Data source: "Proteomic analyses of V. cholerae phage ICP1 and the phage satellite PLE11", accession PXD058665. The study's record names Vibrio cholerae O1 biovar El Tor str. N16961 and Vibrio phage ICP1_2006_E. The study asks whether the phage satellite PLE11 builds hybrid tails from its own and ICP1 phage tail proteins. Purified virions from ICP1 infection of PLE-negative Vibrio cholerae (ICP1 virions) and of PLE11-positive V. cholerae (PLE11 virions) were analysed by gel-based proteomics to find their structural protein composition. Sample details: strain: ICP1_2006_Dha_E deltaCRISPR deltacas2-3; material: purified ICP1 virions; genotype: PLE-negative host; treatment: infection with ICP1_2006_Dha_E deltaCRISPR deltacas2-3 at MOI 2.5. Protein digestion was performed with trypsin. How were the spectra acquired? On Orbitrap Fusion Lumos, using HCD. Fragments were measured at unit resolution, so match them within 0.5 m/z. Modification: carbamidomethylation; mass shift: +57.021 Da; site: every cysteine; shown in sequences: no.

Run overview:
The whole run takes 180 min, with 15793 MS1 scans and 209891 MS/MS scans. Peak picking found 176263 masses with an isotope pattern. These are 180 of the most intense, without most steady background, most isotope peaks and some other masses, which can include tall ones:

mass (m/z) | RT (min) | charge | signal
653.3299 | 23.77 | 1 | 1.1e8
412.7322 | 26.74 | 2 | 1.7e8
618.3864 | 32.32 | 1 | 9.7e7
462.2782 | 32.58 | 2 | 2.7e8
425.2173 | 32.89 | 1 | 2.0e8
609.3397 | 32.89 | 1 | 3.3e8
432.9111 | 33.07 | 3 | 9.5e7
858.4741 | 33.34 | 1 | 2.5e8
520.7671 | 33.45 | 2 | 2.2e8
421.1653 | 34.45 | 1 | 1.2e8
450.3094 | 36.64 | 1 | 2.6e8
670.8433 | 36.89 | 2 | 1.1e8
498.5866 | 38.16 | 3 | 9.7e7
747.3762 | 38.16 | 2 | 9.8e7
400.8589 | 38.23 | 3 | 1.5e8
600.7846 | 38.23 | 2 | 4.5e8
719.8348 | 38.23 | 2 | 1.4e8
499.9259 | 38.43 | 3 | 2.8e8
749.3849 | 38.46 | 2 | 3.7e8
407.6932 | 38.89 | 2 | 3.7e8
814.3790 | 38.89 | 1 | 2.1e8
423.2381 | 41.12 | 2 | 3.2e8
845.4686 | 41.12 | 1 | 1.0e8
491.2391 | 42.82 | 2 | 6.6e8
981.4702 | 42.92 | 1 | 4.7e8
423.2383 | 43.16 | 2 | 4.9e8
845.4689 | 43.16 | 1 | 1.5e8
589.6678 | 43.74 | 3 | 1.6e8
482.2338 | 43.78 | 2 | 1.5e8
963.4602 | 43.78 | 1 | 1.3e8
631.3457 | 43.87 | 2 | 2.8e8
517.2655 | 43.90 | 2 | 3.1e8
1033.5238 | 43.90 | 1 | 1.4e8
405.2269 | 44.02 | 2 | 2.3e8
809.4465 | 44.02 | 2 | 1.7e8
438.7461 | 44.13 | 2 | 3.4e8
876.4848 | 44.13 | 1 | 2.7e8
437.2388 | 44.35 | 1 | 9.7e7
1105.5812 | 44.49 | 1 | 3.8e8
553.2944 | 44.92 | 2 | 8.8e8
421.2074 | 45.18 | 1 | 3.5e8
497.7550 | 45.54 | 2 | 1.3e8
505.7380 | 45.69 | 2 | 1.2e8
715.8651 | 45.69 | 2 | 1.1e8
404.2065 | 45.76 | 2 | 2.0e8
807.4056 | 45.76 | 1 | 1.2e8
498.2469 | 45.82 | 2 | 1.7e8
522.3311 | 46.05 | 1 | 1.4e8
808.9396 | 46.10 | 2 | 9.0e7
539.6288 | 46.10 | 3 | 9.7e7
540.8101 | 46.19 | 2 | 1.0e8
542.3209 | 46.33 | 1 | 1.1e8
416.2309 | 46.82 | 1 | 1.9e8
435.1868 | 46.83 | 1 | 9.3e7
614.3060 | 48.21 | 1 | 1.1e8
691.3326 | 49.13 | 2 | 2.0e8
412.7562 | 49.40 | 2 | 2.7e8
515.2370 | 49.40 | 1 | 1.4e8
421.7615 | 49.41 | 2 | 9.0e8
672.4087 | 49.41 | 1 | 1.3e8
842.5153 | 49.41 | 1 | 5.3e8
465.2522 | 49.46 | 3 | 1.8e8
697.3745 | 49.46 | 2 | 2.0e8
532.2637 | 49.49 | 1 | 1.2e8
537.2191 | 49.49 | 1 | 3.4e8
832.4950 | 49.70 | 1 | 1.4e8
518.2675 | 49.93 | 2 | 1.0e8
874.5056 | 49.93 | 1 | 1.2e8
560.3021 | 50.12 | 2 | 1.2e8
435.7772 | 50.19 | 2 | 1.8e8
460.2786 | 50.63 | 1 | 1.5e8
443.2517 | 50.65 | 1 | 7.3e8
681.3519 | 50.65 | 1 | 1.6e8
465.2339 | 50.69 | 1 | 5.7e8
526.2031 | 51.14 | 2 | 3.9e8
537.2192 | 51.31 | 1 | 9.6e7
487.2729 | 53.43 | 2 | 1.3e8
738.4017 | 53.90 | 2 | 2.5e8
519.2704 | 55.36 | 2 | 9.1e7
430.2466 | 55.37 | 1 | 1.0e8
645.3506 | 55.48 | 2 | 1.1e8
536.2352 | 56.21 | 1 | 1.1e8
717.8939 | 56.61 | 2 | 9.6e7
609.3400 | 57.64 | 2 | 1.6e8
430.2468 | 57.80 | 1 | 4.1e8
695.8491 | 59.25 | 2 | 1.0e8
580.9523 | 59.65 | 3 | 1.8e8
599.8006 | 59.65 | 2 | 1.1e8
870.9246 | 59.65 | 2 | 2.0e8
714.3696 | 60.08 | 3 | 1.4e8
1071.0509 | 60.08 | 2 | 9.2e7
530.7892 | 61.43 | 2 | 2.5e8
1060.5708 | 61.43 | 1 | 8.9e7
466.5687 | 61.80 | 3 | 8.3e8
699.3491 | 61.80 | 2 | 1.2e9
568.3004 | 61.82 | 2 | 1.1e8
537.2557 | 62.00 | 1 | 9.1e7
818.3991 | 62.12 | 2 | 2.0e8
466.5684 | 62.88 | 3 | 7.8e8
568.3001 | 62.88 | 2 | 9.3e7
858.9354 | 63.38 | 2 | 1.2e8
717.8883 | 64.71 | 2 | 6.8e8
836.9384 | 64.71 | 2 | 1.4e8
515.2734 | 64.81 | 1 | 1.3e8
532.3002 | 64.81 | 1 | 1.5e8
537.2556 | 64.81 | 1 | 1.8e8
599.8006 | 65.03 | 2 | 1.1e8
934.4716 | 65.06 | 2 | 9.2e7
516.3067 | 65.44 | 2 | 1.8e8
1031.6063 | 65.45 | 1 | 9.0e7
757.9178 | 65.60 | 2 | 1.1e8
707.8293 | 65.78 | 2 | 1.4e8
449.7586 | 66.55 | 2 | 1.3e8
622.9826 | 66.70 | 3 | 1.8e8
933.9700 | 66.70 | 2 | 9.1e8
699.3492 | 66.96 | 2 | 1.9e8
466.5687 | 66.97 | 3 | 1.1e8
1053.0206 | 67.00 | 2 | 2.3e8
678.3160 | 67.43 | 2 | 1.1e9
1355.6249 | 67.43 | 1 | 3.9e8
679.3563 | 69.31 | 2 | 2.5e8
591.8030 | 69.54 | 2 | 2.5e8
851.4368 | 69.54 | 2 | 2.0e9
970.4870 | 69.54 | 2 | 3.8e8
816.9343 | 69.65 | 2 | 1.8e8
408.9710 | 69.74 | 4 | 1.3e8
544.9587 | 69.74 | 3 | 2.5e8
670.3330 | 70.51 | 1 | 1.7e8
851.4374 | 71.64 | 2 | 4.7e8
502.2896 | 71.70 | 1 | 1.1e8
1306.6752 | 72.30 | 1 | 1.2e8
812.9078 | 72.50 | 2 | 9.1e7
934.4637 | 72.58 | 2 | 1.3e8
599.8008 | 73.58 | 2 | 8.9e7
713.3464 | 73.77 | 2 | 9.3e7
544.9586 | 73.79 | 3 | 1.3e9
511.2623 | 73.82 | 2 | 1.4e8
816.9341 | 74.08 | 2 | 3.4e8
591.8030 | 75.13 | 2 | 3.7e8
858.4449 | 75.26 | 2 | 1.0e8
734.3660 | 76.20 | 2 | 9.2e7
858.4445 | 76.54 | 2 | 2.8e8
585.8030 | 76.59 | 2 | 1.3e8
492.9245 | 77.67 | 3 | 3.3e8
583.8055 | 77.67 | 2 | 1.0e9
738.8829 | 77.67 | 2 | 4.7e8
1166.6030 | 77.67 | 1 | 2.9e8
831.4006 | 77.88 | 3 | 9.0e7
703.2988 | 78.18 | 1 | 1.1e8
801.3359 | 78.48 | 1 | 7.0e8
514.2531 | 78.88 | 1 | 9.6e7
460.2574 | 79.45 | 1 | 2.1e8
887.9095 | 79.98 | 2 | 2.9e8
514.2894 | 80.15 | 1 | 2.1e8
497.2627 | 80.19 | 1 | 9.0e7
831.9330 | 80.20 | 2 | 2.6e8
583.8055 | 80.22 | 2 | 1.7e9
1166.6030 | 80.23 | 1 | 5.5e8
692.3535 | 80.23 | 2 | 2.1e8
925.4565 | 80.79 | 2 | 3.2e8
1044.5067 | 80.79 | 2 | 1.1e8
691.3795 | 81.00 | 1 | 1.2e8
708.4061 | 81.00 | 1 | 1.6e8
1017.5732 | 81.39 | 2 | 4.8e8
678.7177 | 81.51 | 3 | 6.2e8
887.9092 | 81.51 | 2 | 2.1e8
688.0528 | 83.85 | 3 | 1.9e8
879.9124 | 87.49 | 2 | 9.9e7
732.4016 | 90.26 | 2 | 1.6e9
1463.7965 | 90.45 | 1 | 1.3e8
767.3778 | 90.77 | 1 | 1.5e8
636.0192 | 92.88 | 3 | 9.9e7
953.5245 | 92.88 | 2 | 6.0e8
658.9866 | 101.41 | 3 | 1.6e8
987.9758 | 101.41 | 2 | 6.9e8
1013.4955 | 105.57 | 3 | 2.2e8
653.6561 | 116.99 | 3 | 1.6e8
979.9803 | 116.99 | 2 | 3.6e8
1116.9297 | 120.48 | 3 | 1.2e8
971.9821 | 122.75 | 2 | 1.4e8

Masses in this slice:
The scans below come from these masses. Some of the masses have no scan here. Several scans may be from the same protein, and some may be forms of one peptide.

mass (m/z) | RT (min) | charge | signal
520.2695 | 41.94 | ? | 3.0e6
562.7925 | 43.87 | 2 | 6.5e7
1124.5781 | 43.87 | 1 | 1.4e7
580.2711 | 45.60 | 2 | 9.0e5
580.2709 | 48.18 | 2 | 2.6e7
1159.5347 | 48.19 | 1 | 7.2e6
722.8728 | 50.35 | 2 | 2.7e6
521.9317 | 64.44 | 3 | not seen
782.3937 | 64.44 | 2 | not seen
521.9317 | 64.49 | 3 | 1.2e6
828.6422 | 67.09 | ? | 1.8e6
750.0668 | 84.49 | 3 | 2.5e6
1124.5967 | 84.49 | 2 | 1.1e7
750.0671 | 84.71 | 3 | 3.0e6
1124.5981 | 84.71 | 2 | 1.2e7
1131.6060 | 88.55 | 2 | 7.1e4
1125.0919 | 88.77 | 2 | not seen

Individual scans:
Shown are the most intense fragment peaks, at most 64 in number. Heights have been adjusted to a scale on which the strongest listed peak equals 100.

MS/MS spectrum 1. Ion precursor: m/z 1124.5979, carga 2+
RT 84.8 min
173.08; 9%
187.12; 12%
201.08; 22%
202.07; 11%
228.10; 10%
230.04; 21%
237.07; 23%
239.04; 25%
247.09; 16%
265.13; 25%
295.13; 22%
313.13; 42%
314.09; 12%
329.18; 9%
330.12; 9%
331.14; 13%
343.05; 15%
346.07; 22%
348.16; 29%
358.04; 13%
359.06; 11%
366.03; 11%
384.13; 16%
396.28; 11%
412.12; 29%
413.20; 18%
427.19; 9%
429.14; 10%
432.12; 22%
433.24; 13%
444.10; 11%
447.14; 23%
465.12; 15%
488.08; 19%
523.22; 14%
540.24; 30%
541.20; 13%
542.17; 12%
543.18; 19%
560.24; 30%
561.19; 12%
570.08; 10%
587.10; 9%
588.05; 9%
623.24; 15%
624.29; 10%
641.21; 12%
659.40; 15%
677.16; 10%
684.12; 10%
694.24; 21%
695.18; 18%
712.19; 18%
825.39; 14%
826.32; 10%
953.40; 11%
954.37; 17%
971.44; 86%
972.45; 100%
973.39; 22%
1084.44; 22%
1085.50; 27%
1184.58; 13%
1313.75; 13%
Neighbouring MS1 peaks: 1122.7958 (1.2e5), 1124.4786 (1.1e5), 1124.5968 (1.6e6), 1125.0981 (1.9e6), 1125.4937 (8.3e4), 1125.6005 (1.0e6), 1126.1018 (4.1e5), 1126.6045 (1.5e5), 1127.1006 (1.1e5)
What each peak is:
y3 +AIK	331.14
y4 +T	432.12
y6 +VQ	659.40
y9 +PSQ	971.44
y10 +I	1084.44
b2 +VT	201.08
b4 +YT	465.12
y3-H2O	313.13
y5-NH3	543.18
b3-H2O	346.07
b4-H2O	447.14
a2	173.08
y5 or b5-H2O	560.24
Putative peptide: VTYTLNDEEVIPSQVQTAIK
Certainty: highly likely, 90%
Source protein: Putative baseplate component (ORF73, F1D195, Vibrio phage ICP1)

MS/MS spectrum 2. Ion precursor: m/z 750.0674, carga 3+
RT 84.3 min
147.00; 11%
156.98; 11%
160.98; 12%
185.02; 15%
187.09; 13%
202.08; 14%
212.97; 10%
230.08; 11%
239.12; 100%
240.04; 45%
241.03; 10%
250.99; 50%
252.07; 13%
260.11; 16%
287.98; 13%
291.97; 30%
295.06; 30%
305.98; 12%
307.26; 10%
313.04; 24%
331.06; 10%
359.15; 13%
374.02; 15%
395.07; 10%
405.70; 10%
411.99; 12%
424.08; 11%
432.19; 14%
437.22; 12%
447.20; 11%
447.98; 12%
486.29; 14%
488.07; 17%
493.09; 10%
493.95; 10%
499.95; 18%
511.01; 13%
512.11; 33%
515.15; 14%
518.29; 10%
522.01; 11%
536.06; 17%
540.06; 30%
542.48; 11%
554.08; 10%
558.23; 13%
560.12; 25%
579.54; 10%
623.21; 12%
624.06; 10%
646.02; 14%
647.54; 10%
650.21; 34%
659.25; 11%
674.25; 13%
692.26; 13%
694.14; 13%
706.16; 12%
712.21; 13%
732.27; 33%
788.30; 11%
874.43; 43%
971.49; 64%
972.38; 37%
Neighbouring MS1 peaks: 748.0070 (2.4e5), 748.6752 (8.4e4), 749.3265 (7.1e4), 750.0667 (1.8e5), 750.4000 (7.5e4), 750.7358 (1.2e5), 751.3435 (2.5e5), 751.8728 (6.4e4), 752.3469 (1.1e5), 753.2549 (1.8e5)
The same neutral mass as scan 1, in a different charge state and at about the same time. Recurring here: that scan's y3, y4, y6 and y9.
What each peak is:
y1 +K	147.00
y2 +I	260.11
y3 +A	331.06
y4 +T	432.19
y6 +VQ	659.25
y8 +SQ	874.43
y9 +P	971.49
y9^2	486.29
b6	692.26
b4-H2O	447.20
b6-H2O	674.25
y9 13C	972.38
Putative peptide: VTYTLNDEEVIPSQVQTAIK
Certainty: almost certain, 99%
Source protein: Putative baseplate component (ORF73, F1D195, Vibrio phage ICP1)

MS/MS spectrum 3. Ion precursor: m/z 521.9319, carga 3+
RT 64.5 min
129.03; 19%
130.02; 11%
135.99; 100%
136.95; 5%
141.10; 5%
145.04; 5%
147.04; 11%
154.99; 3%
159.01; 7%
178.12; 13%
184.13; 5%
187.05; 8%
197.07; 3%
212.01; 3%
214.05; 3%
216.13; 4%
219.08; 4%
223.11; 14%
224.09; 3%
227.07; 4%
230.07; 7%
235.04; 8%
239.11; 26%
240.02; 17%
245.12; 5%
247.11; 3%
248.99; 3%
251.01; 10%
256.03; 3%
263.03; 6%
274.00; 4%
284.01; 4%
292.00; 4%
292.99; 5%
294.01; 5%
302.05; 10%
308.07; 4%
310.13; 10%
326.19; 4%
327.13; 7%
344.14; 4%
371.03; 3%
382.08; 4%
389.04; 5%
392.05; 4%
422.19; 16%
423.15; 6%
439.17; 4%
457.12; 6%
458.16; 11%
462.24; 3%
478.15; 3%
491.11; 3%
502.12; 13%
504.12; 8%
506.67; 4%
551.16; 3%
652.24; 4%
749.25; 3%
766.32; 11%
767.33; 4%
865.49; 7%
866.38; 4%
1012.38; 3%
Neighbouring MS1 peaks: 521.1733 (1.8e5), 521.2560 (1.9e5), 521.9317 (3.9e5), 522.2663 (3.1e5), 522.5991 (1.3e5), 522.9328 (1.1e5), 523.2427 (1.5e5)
What each peak is:
y1 +K	147.04
y2 +Y	310.13
y5 +TKL	652.24
y6 +N	766.32
y7 +V	865.49
b2 +YS	251.01
b3 +G	308.07
y1-H2O	129.03
a2	223.11
Imm-Y	135.99
y6 13C	767.33
y7 13C	866.38
Putative peptide: YSGEDFVNTKLYK
Certainty: almost certain, 99%
Source protein: Putative baseplate component (ORF73, F1D195, Vibrio phage ICP1)

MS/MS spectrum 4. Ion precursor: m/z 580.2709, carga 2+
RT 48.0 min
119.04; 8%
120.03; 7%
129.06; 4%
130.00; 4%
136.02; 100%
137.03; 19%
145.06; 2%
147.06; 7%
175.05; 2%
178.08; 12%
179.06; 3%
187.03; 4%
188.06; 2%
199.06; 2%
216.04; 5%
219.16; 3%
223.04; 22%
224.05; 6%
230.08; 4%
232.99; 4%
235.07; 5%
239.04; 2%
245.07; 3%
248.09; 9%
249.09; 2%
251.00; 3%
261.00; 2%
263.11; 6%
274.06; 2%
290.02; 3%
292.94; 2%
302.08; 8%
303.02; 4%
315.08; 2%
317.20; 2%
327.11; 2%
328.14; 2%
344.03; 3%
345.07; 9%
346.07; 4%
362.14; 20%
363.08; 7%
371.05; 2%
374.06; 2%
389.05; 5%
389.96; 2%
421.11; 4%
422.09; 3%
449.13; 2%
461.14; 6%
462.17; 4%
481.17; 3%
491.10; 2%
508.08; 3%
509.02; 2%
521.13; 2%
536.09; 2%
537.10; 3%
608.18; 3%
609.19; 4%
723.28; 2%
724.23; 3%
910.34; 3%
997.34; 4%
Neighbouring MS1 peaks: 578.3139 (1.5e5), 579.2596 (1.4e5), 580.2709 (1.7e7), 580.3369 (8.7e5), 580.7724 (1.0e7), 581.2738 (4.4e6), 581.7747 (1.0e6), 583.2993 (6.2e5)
Against scan 3, this peptide measures about 404.25 Da lighter. The peaks in common include scan 3's b2 and y1. Moved by the same mass: scan 3's y5 to 248.09 (y2 here), y6 to 362.14 (y3 here), y7 to 461.14 (y4 here).
What each peak is:
y1 +K	147.06
y2 +T	248.09
y3 +N	362.14
y4 +V	461.14
y5 +F	608.18
y6 +D	723.28
b2 +YS	251.00
y1-H2O	129.06
y1-NH3	130.00
y2-H2O	230.08
y3-NH3	345.07
b2-H2O	232.99
b3-H2O	290.02
a2	223.04
Putative peptide: YSGEDFVNTK
Certainty: almost certain, 99%
Source protein: Putative baseplate component (ORF73, F1D195, Vibrio phage ICP1)

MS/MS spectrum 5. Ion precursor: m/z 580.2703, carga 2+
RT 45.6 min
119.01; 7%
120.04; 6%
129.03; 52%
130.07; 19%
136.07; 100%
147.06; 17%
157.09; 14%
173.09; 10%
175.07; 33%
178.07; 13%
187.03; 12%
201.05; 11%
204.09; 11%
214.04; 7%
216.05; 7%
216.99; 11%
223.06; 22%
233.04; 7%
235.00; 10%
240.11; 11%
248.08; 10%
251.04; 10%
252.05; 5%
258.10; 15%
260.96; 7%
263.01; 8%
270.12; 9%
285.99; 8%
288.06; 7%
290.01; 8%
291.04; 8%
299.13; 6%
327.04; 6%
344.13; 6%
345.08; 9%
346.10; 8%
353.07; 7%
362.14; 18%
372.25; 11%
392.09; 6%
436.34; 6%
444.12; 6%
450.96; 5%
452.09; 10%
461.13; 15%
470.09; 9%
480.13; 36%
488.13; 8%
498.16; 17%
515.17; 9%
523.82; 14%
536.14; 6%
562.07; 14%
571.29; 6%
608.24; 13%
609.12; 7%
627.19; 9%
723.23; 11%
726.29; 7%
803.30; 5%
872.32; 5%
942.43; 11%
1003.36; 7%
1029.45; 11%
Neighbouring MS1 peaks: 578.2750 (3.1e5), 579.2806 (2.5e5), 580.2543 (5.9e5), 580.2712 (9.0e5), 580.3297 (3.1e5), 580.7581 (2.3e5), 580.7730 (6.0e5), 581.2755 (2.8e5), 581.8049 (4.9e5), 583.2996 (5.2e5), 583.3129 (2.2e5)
Same precursor as scan 4, but 2 min earlier. The peaks in common include scan 4's b2, y1, y2, y3, y4, y5 and y6.
What each peak is:
y1 +K	147.06
y2 +T	248.08
y3 +N	362.14
y4 +V	461.13
y5 +F	608.24
y6 +D	723.23
b2 +YS	251.04
y1-H2O	129.03
y3-H2O	344.13
y3-NH3	345.08
y4-NH3	444.12
y6-H2O^2	353.07
b2-H2O	233.04
b3-H2O	290.01
a2	223.06
parent-H2O^2	571.29
Imm-F	120.04
Putative peptide: YSGEDFVNTK
Certainty: almost certain, 99%
Source protein: Putative baseplate component (ORF73, F1D195, Vibrio phage ICP1)

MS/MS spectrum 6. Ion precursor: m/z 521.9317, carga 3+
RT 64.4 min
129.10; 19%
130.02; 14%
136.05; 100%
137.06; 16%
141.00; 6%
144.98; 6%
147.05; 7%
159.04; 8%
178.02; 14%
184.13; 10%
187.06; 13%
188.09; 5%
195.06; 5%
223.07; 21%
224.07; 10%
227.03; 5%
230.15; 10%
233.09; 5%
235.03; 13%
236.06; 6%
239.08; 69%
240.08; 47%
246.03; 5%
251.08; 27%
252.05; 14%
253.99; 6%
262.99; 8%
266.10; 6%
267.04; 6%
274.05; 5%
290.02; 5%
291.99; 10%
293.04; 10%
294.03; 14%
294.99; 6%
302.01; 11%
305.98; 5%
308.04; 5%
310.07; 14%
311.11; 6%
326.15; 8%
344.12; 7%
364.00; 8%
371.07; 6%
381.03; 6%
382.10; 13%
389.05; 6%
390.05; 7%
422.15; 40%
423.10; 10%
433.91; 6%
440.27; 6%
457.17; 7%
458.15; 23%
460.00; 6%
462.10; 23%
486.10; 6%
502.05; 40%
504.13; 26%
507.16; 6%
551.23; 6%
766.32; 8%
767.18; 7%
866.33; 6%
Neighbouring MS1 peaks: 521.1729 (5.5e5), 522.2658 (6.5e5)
Same precursor as scan 3 and at about the same time. Shared peaks include scan 3's b2, b3, y1, y2 and y6.
What each peak is:
y1 +K	147.05
y2 +Y	310.07
y4 +KL	551.23
y6 +NT	766.32
b2 +YS	251.08
b3 +G	308.04
y1-H2O	129.10
y2-H2O	291.99
y2-NH3	293.04
b2-H2O	233.09
b3-H2O	290.02
a2	223.07
Imm-Y	136.05
Putative peptide: YSGEDFVNTKLYK
Certainty: almost certain, 99%
Source protein: Putative baseplate component (ORF73, F1D195, Vibrio phage ICP1)

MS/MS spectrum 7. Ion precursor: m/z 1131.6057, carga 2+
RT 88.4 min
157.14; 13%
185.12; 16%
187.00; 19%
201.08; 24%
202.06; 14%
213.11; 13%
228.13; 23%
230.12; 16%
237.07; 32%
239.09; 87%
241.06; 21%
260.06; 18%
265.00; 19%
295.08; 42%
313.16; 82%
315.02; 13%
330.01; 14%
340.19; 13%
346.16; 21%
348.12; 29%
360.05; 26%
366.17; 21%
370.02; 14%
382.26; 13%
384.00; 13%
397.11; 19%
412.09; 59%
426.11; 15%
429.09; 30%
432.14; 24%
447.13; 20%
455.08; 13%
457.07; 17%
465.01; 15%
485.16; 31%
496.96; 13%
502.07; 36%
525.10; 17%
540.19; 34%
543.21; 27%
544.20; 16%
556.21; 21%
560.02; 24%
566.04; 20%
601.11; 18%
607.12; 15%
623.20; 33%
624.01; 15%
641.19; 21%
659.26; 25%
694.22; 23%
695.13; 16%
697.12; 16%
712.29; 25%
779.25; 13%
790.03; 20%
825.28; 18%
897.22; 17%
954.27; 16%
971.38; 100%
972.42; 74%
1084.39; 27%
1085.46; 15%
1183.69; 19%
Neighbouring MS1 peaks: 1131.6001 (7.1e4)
What each peak is:
y2 +IK	260.06
y4 +TA	432.14
y6 +VQ	659.26
y9 +PSQ	971.38
y10 +I	1084.39
y11 +V	1183.69
b2 +VT	201.08
b4 +YT	465.01
y3-H2O	313.16
y6-H2O	641.19
b3-H2O	346.16
b4-H2O	447.13
a7	779.25
y5-NH3 or y10^2	543.21
y5 or b5-H2O	560.02
y9 13C	972.42
y10 13C	1085.46
Putative peptide: VTYTLNDEE(+14.02)VIPSQVQTAIK
Certainty: less likely, 15%
Alternative assignments: VTYTLNDE(+14.02)EVIPSQVQTAIK - less likely, 15%; VTYTLND(+14.02)EEVIPSQVQTAIK - less likely, 5%
Same sequence; the site is what is uncertain.
Source protein: Putative baseplate component (ORF73, F1D195, Vibrio phage ICP1), if the peptide is right

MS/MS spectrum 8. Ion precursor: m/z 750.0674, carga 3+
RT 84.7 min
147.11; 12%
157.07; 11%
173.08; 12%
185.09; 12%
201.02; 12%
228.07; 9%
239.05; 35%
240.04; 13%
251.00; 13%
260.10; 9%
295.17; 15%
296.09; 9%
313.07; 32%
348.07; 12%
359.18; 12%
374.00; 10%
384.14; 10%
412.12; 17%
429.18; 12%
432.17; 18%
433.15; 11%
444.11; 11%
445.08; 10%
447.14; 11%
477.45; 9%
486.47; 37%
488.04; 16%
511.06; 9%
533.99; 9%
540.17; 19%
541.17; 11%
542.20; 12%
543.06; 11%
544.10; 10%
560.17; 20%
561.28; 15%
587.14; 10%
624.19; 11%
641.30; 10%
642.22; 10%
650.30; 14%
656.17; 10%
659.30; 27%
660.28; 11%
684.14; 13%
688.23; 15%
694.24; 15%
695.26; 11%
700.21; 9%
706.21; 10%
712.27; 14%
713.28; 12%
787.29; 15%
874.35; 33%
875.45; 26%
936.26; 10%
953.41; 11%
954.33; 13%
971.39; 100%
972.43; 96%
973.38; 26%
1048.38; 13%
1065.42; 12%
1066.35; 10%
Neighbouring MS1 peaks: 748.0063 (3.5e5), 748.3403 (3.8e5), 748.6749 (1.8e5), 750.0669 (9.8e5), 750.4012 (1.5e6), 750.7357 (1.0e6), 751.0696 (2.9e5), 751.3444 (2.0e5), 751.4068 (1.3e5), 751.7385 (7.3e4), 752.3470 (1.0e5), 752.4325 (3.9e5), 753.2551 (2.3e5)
Same precursor as scan 2 and at about the same time. The peaks in common include scan 2's y1, y2, y4, y6, y8, y9 and y9^2.
What each peak is:
y1 +K	147.11
y2 +I	260.10
y4 +TA	432.17
y5 +Q	560.17
y6 +V	659.30
y7 +Q	787.29
y8 +S	874.35
y9 +P	971.39
y9^2	486.47
b2 +VT	201.02
b8	936.26
b9 +E	1065.42
b12^2 +VIP	688.23
y3-H2O	313.07
y5-H2O	542.20
y6-H2O	641.30
y6-NH3	642.22
y9-H2O	953.41
a2	173.08
y6 13C	660.28
b9 13C	1066.35
Putative peptide: VTYTLNDEEVIPSQVQTAIK
Certainty: almost certain, 99%
Source protein: Putative baseplate component (ORF73, F1D195, Vibrio phage ICP1)

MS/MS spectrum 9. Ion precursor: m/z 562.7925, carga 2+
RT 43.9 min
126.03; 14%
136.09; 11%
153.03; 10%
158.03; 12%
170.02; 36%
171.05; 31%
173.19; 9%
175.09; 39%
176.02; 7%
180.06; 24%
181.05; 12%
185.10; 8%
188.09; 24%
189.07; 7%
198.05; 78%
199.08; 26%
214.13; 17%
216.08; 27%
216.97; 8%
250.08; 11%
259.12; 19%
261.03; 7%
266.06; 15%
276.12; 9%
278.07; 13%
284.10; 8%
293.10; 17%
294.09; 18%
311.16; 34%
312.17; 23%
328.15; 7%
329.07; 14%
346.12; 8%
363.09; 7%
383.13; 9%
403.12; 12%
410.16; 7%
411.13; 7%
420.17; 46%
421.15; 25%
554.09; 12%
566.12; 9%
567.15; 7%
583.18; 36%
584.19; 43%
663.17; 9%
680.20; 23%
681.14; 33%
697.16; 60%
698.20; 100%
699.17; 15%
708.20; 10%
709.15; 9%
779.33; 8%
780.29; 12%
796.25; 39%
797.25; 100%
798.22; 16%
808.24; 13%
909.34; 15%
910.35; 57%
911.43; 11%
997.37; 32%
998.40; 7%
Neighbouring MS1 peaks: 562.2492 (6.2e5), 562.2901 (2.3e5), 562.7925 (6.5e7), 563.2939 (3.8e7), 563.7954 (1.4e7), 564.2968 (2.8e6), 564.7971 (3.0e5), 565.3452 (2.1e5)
What each peak is:
y1 +R	175.09
y2 +T	276.12
y3 +S	363.09
y4 +G	420.17
y5 +Y	583.18
y6 +N	697.16
y7 +V	796.25
y8 +I	909.34
b2 +QS	216.08
b3 +I	329.07
y1-NH3	158.03
y2-NH3	259.12
y3-NH3	346.12
y4-NH3	403.12
y6-NH3	680.20
y7-NH3	779.33
b2-H2O	198.05
b3-H2O	311.16
b4-H2O	410.16
a2	188.09
Imm-Y	136.09
Putative peptide: QSIVNYGSTR
Certainty: almost certain, 99%
Source protein: Putative baseplate component (ORF73, F1D195, Vibrio phage ICP1)

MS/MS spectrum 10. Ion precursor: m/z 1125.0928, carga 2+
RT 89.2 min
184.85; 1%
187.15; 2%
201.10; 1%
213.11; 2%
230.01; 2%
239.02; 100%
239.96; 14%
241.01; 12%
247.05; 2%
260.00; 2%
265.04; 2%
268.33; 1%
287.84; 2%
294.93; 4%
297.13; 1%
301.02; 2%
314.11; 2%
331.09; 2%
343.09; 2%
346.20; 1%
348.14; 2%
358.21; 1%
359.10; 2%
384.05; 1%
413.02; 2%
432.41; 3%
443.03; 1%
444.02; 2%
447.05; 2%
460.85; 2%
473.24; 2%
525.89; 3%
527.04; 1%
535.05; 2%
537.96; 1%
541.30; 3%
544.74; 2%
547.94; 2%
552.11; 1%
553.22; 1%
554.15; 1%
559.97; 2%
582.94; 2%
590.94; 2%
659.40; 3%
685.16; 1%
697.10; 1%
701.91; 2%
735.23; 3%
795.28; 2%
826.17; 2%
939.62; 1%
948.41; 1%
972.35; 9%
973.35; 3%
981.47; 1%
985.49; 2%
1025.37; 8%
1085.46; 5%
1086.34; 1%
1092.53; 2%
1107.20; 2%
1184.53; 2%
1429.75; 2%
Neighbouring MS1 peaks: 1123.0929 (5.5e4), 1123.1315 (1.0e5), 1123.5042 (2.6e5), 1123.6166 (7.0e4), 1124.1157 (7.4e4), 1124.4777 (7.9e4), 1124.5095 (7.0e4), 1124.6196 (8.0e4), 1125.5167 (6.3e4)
What each peak is:
y3 +AIK	331.09
y6 +VQT	659.40
y9 +PSQ(+0.98)	972.35
y10 +I	1085.46
y18^2	1025.37
y9 13C	973.35
y10 13C	1086.34
Putative peptide: VTYTLNDEEVIPSQ(+0.98)VQTAIK
Certainty: more likely than not, 75%
Alternative assignments: VTYTLNDEEVIPSQVQ(+0.98)TAIK - less likely, 10%
Same sequence; the site is what is uncertain.
Source protein: Putative baseplate component (ORF73, F1D195, Vibrio phage ICP1)

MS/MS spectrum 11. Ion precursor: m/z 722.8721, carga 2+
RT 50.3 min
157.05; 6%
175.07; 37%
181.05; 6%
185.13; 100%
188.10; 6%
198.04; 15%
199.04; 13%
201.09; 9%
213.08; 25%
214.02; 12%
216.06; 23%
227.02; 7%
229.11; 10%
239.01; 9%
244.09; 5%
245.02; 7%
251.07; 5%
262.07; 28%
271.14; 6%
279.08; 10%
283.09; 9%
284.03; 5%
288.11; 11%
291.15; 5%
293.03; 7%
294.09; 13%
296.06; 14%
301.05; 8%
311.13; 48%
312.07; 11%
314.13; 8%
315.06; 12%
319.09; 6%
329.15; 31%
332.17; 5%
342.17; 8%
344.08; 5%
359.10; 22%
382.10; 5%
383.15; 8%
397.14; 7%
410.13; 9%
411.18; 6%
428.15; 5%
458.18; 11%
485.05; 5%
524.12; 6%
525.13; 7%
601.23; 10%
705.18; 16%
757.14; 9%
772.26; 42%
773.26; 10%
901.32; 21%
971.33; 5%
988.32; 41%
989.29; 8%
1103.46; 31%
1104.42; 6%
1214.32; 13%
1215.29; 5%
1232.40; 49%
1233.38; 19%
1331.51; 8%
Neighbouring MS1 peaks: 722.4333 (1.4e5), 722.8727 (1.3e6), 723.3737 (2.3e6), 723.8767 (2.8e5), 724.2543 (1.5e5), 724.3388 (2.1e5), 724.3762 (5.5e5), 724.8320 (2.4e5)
What each peak is:
y1 +R	175.07
y2 +I	288.11
y3 +A	359.10
y4 +V	458.18
y5 +E(+14.02)	601.23
y7 +GN	772.26
y8 +E	901.32
y9 +S	988.32
y10 +D	1103.46
y11 +E	1232.40
y12 +V	1331.51
b2 +IV	213.08
y1-H2O	157.05
y2-NH3	271.14
y9-NH3	971.33
a2	185.13
a3	314.13
y7 13C	773.26
y9 13C	989.29
y10 13C	1104.42
y11 13C	1233.38
Putative peptide: IVEDSEGNE(+14.02)VAIR
Certainty: highly likely, 90%
Source protein: Putative baseplate component (ORF73, F1D195, Vibrio phage ICP1)

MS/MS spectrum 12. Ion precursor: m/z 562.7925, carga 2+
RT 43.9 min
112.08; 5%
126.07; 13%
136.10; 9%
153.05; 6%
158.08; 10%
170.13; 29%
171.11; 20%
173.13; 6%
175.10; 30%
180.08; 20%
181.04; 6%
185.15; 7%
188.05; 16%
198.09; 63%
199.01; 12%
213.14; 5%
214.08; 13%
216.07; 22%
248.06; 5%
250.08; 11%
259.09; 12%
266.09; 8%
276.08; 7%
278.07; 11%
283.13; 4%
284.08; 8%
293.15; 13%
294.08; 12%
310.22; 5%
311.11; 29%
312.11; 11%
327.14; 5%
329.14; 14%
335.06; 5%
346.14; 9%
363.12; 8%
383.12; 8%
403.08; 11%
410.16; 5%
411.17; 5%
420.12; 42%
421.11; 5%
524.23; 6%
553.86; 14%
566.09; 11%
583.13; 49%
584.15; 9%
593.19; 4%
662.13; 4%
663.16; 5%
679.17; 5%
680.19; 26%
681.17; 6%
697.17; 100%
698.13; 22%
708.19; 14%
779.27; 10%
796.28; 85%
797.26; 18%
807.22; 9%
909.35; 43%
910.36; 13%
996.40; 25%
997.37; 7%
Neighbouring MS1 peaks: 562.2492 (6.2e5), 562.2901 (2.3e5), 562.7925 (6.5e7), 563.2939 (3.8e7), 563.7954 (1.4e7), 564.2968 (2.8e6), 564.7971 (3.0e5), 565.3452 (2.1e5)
The same precursor as scan 9 and at about the same time. Shared peaks include scan 9's y1, y2, y3, y4, y5, y6, y7 and y8.
What each peak is:
y1 +R	175.10
y2 +T	276.08
y3 +S	363.12
y4 +G	420.12
y5 +Y	583.13
y6 +N	697.17
y7 +V	796.28
y8 +I	909.35
y9 +S	996.40
b2 +QS	216.07
b3 +I	329.14
y1-NH3	158.08
y2-NH3	259.09
y3-NH3	346.14
y4-NH3	403.08
y5-NH3	566.09
y6-H2O	679.17
y6-NH3	680.19
y7-NH3	779.27
b2-H2O	198.09
b3-H2O	311.11
b4-H2O	410.16
b5-H2O	524.23
a2	188.05
parent-H2O^2	553.86
Imm-Y	136.10
y4 13C	421.11
y5 13C	584.15
y6-NH3 13C	681.17
y6 13C	698.13
y7 13C	797.26
y8 13C	910.36
y9 13C	997.37
Putative peptide: QSIVNYGSTR
Certainty: almost certain, 99%
Source protein: Putative baseplate component (ORF73, F1D195, Vibrio phage ICP1)

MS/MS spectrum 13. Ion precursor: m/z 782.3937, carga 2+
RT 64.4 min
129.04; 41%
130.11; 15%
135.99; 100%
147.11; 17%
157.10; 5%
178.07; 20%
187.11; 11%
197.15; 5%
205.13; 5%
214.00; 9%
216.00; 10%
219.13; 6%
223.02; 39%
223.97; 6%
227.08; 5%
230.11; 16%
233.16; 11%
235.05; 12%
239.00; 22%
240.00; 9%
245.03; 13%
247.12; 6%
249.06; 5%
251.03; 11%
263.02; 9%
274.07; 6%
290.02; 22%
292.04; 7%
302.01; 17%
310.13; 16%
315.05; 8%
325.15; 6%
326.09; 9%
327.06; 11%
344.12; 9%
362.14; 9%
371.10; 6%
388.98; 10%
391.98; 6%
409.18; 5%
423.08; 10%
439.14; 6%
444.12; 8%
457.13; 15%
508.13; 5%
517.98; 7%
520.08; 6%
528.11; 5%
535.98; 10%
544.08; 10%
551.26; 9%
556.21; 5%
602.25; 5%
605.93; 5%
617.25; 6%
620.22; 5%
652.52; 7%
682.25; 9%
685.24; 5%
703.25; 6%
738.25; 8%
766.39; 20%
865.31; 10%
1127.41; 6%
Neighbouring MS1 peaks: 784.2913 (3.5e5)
Same neutral mass as scan 6, in a different charge state and at about the same time. Shared peaks include scan 6's b2, y1, y2, y4 and y6.
What each peak is:
y1 +K	147.11
y2 +Y	310.13
y3 +L	423.08
y4 +K	551.26
y6 +NT	766.39
y9 +DFV	1127.41
b2 +YS	251.03
y1-H2O	129.04
y2-H2O	292.04
b2-H2O	233.16
b3-H2O	290.02
a2	223.02
a4	409.18
Putative peptide: YSGEDFVNTKLYK
Certainty: almost certain, 99%
Source protein: Putative baseplate component (ORF73, F1D195, Vibrio phage ICP1)

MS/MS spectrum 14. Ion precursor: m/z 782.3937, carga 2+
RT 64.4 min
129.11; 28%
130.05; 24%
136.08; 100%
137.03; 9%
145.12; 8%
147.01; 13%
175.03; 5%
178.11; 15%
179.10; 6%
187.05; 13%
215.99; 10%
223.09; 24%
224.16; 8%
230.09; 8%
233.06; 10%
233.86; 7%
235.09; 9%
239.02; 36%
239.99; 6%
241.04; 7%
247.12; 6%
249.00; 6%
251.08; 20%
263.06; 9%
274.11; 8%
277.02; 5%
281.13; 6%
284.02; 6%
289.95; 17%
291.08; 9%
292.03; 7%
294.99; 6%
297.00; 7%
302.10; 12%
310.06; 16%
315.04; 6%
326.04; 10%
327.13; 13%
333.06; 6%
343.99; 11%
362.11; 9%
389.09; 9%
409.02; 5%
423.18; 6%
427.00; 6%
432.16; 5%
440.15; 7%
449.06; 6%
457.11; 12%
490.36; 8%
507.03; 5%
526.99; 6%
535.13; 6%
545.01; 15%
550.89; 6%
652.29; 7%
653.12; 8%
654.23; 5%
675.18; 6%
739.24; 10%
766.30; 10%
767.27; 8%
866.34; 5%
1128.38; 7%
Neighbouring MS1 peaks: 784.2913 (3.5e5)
The same precursor as scan 13 and at about the same time. Shared peaks include that scan's b2, y1, y2, y3 and y6.
What each peak is:
y1 +K	147.01
y2 +Y	310.06
y3 +L	423.18
y5 +TK	652.29
y6 +N	766.30
b2 +YS	251.08
y1-H2O	129.11
b2-H2O	233.06
b3-H2O	289.95
a2	223.09
a4	409.02
Putative peptide: YSGEDFVNTKLYK
Certainty: almost certain, 99%
Source protein: Putative baseplate component (ORF73, F1D195, Vibrio phage ICP1)

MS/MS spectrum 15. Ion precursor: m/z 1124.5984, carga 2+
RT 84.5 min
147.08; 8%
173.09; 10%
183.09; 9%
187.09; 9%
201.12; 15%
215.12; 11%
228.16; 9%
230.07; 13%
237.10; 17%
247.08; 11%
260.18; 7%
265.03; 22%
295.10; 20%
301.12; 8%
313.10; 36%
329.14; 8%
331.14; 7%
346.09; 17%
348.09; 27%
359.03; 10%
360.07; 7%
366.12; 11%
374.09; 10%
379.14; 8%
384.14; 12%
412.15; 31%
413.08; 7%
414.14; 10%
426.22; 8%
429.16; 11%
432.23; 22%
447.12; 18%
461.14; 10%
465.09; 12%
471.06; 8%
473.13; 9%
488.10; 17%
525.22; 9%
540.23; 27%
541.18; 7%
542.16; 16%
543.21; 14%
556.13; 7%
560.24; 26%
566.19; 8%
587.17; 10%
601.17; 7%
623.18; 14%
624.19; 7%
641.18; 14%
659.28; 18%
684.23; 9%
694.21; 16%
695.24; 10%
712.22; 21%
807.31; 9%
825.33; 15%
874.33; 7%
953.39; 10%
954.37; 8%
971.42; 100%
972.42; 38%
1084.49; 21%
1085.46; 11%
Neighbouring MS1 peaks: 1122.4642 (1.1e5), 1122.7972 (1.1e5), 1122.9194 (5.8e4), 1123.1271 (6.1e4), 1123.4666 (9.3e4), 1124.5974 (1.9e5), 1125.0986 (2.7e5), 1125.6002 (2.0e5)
Same precursor as scan 1 and at about the same time. Shared peaks include scan 1's b2, b4, y3, y4, y6, y9 and y10.
What each peak is:
y1 +K	147.08
y2 +I	260.18
y3 +A	331.14
y4 +T	432.23
y6 +VQ	659.28
y8 +SQ	874.33
y9 +P	971.42
y10 +I	1084.49
b2 +VT	201.12
b4 +YT	465.09
b7 +LND	807.31
y3-H2O	313.10
y4-H2O	414.14
b2-H2O	183.09
b3-H2O	346.09
b4-H2O	447.12
a2	173.09
y5 or b5-H2O	560.24
y9 13C	972.42
y10 13C	1085.46
Putative peptide: VTYTLNDEEVIPSQVQTAIK
Certainty: almost certain, 99%
Source protein: Putative baseplate component (ORF73, F1D195, Vibrio phage ICP1)

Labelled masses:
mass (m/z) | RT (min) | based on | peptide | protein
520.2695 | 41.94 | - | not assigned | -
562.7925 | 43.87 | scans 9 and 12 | QSIVNYGSTR | ORF73
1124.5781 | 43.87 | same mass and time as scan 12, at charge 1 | QSIVNYGSTR | ORF73
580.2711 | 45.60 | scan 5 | YSGEDFVNTK | ORF73
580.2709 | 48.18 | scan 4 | YSGEDFVNTK | ORF73
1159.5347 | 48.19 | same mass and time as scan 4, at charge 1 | YSGEDFVNTK | ORF73
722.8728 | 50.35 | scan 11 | IVEDSEGNE(+14.02)VAIR | ORF73
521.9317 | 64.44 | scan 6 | YSGEDFVNTKLYK | ORF73
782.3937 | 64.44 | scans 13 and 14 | YSGEDFVNTKLYK | ORF73
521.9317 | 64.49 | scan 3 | YSGEDFVNTKLYK | ORF73
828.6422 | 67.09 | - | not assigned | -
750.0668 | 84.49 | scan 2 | VTYTLNDEEVIPSQVQTAIK | ORF73
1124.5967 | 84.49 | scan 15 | VTYTLNDEEVIPSQVQTAIK | ORF73
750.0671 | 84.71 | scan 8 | VTYTLNDEEVIPSQVQTAIK | ORF73
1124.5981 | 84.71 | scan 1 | VTYTLNDEEVIPSQVQTAIK | ORF73
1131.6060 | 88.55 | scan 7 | VTYTLNDEE(+14.02)VIPSQVQTAIK (only a guess) | ORF73, if the peptide is right
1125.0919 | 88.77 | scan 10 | VTYTLNDEEVIPSQ(+0.98)VQTAIK (site uncertain) | ORF73

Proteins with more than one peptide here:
- Scans 1, 2, 3, 4, 5, 6, 8, 9, 10, 11, 12, 13, 14 and 15: 5 peptides of Putative baseplate component (ORF73, F1D195, Vibrio phage ICP1). These scans cover residues 355-367 and 380-422 of its 473 residues. Scan 7 may belong here too.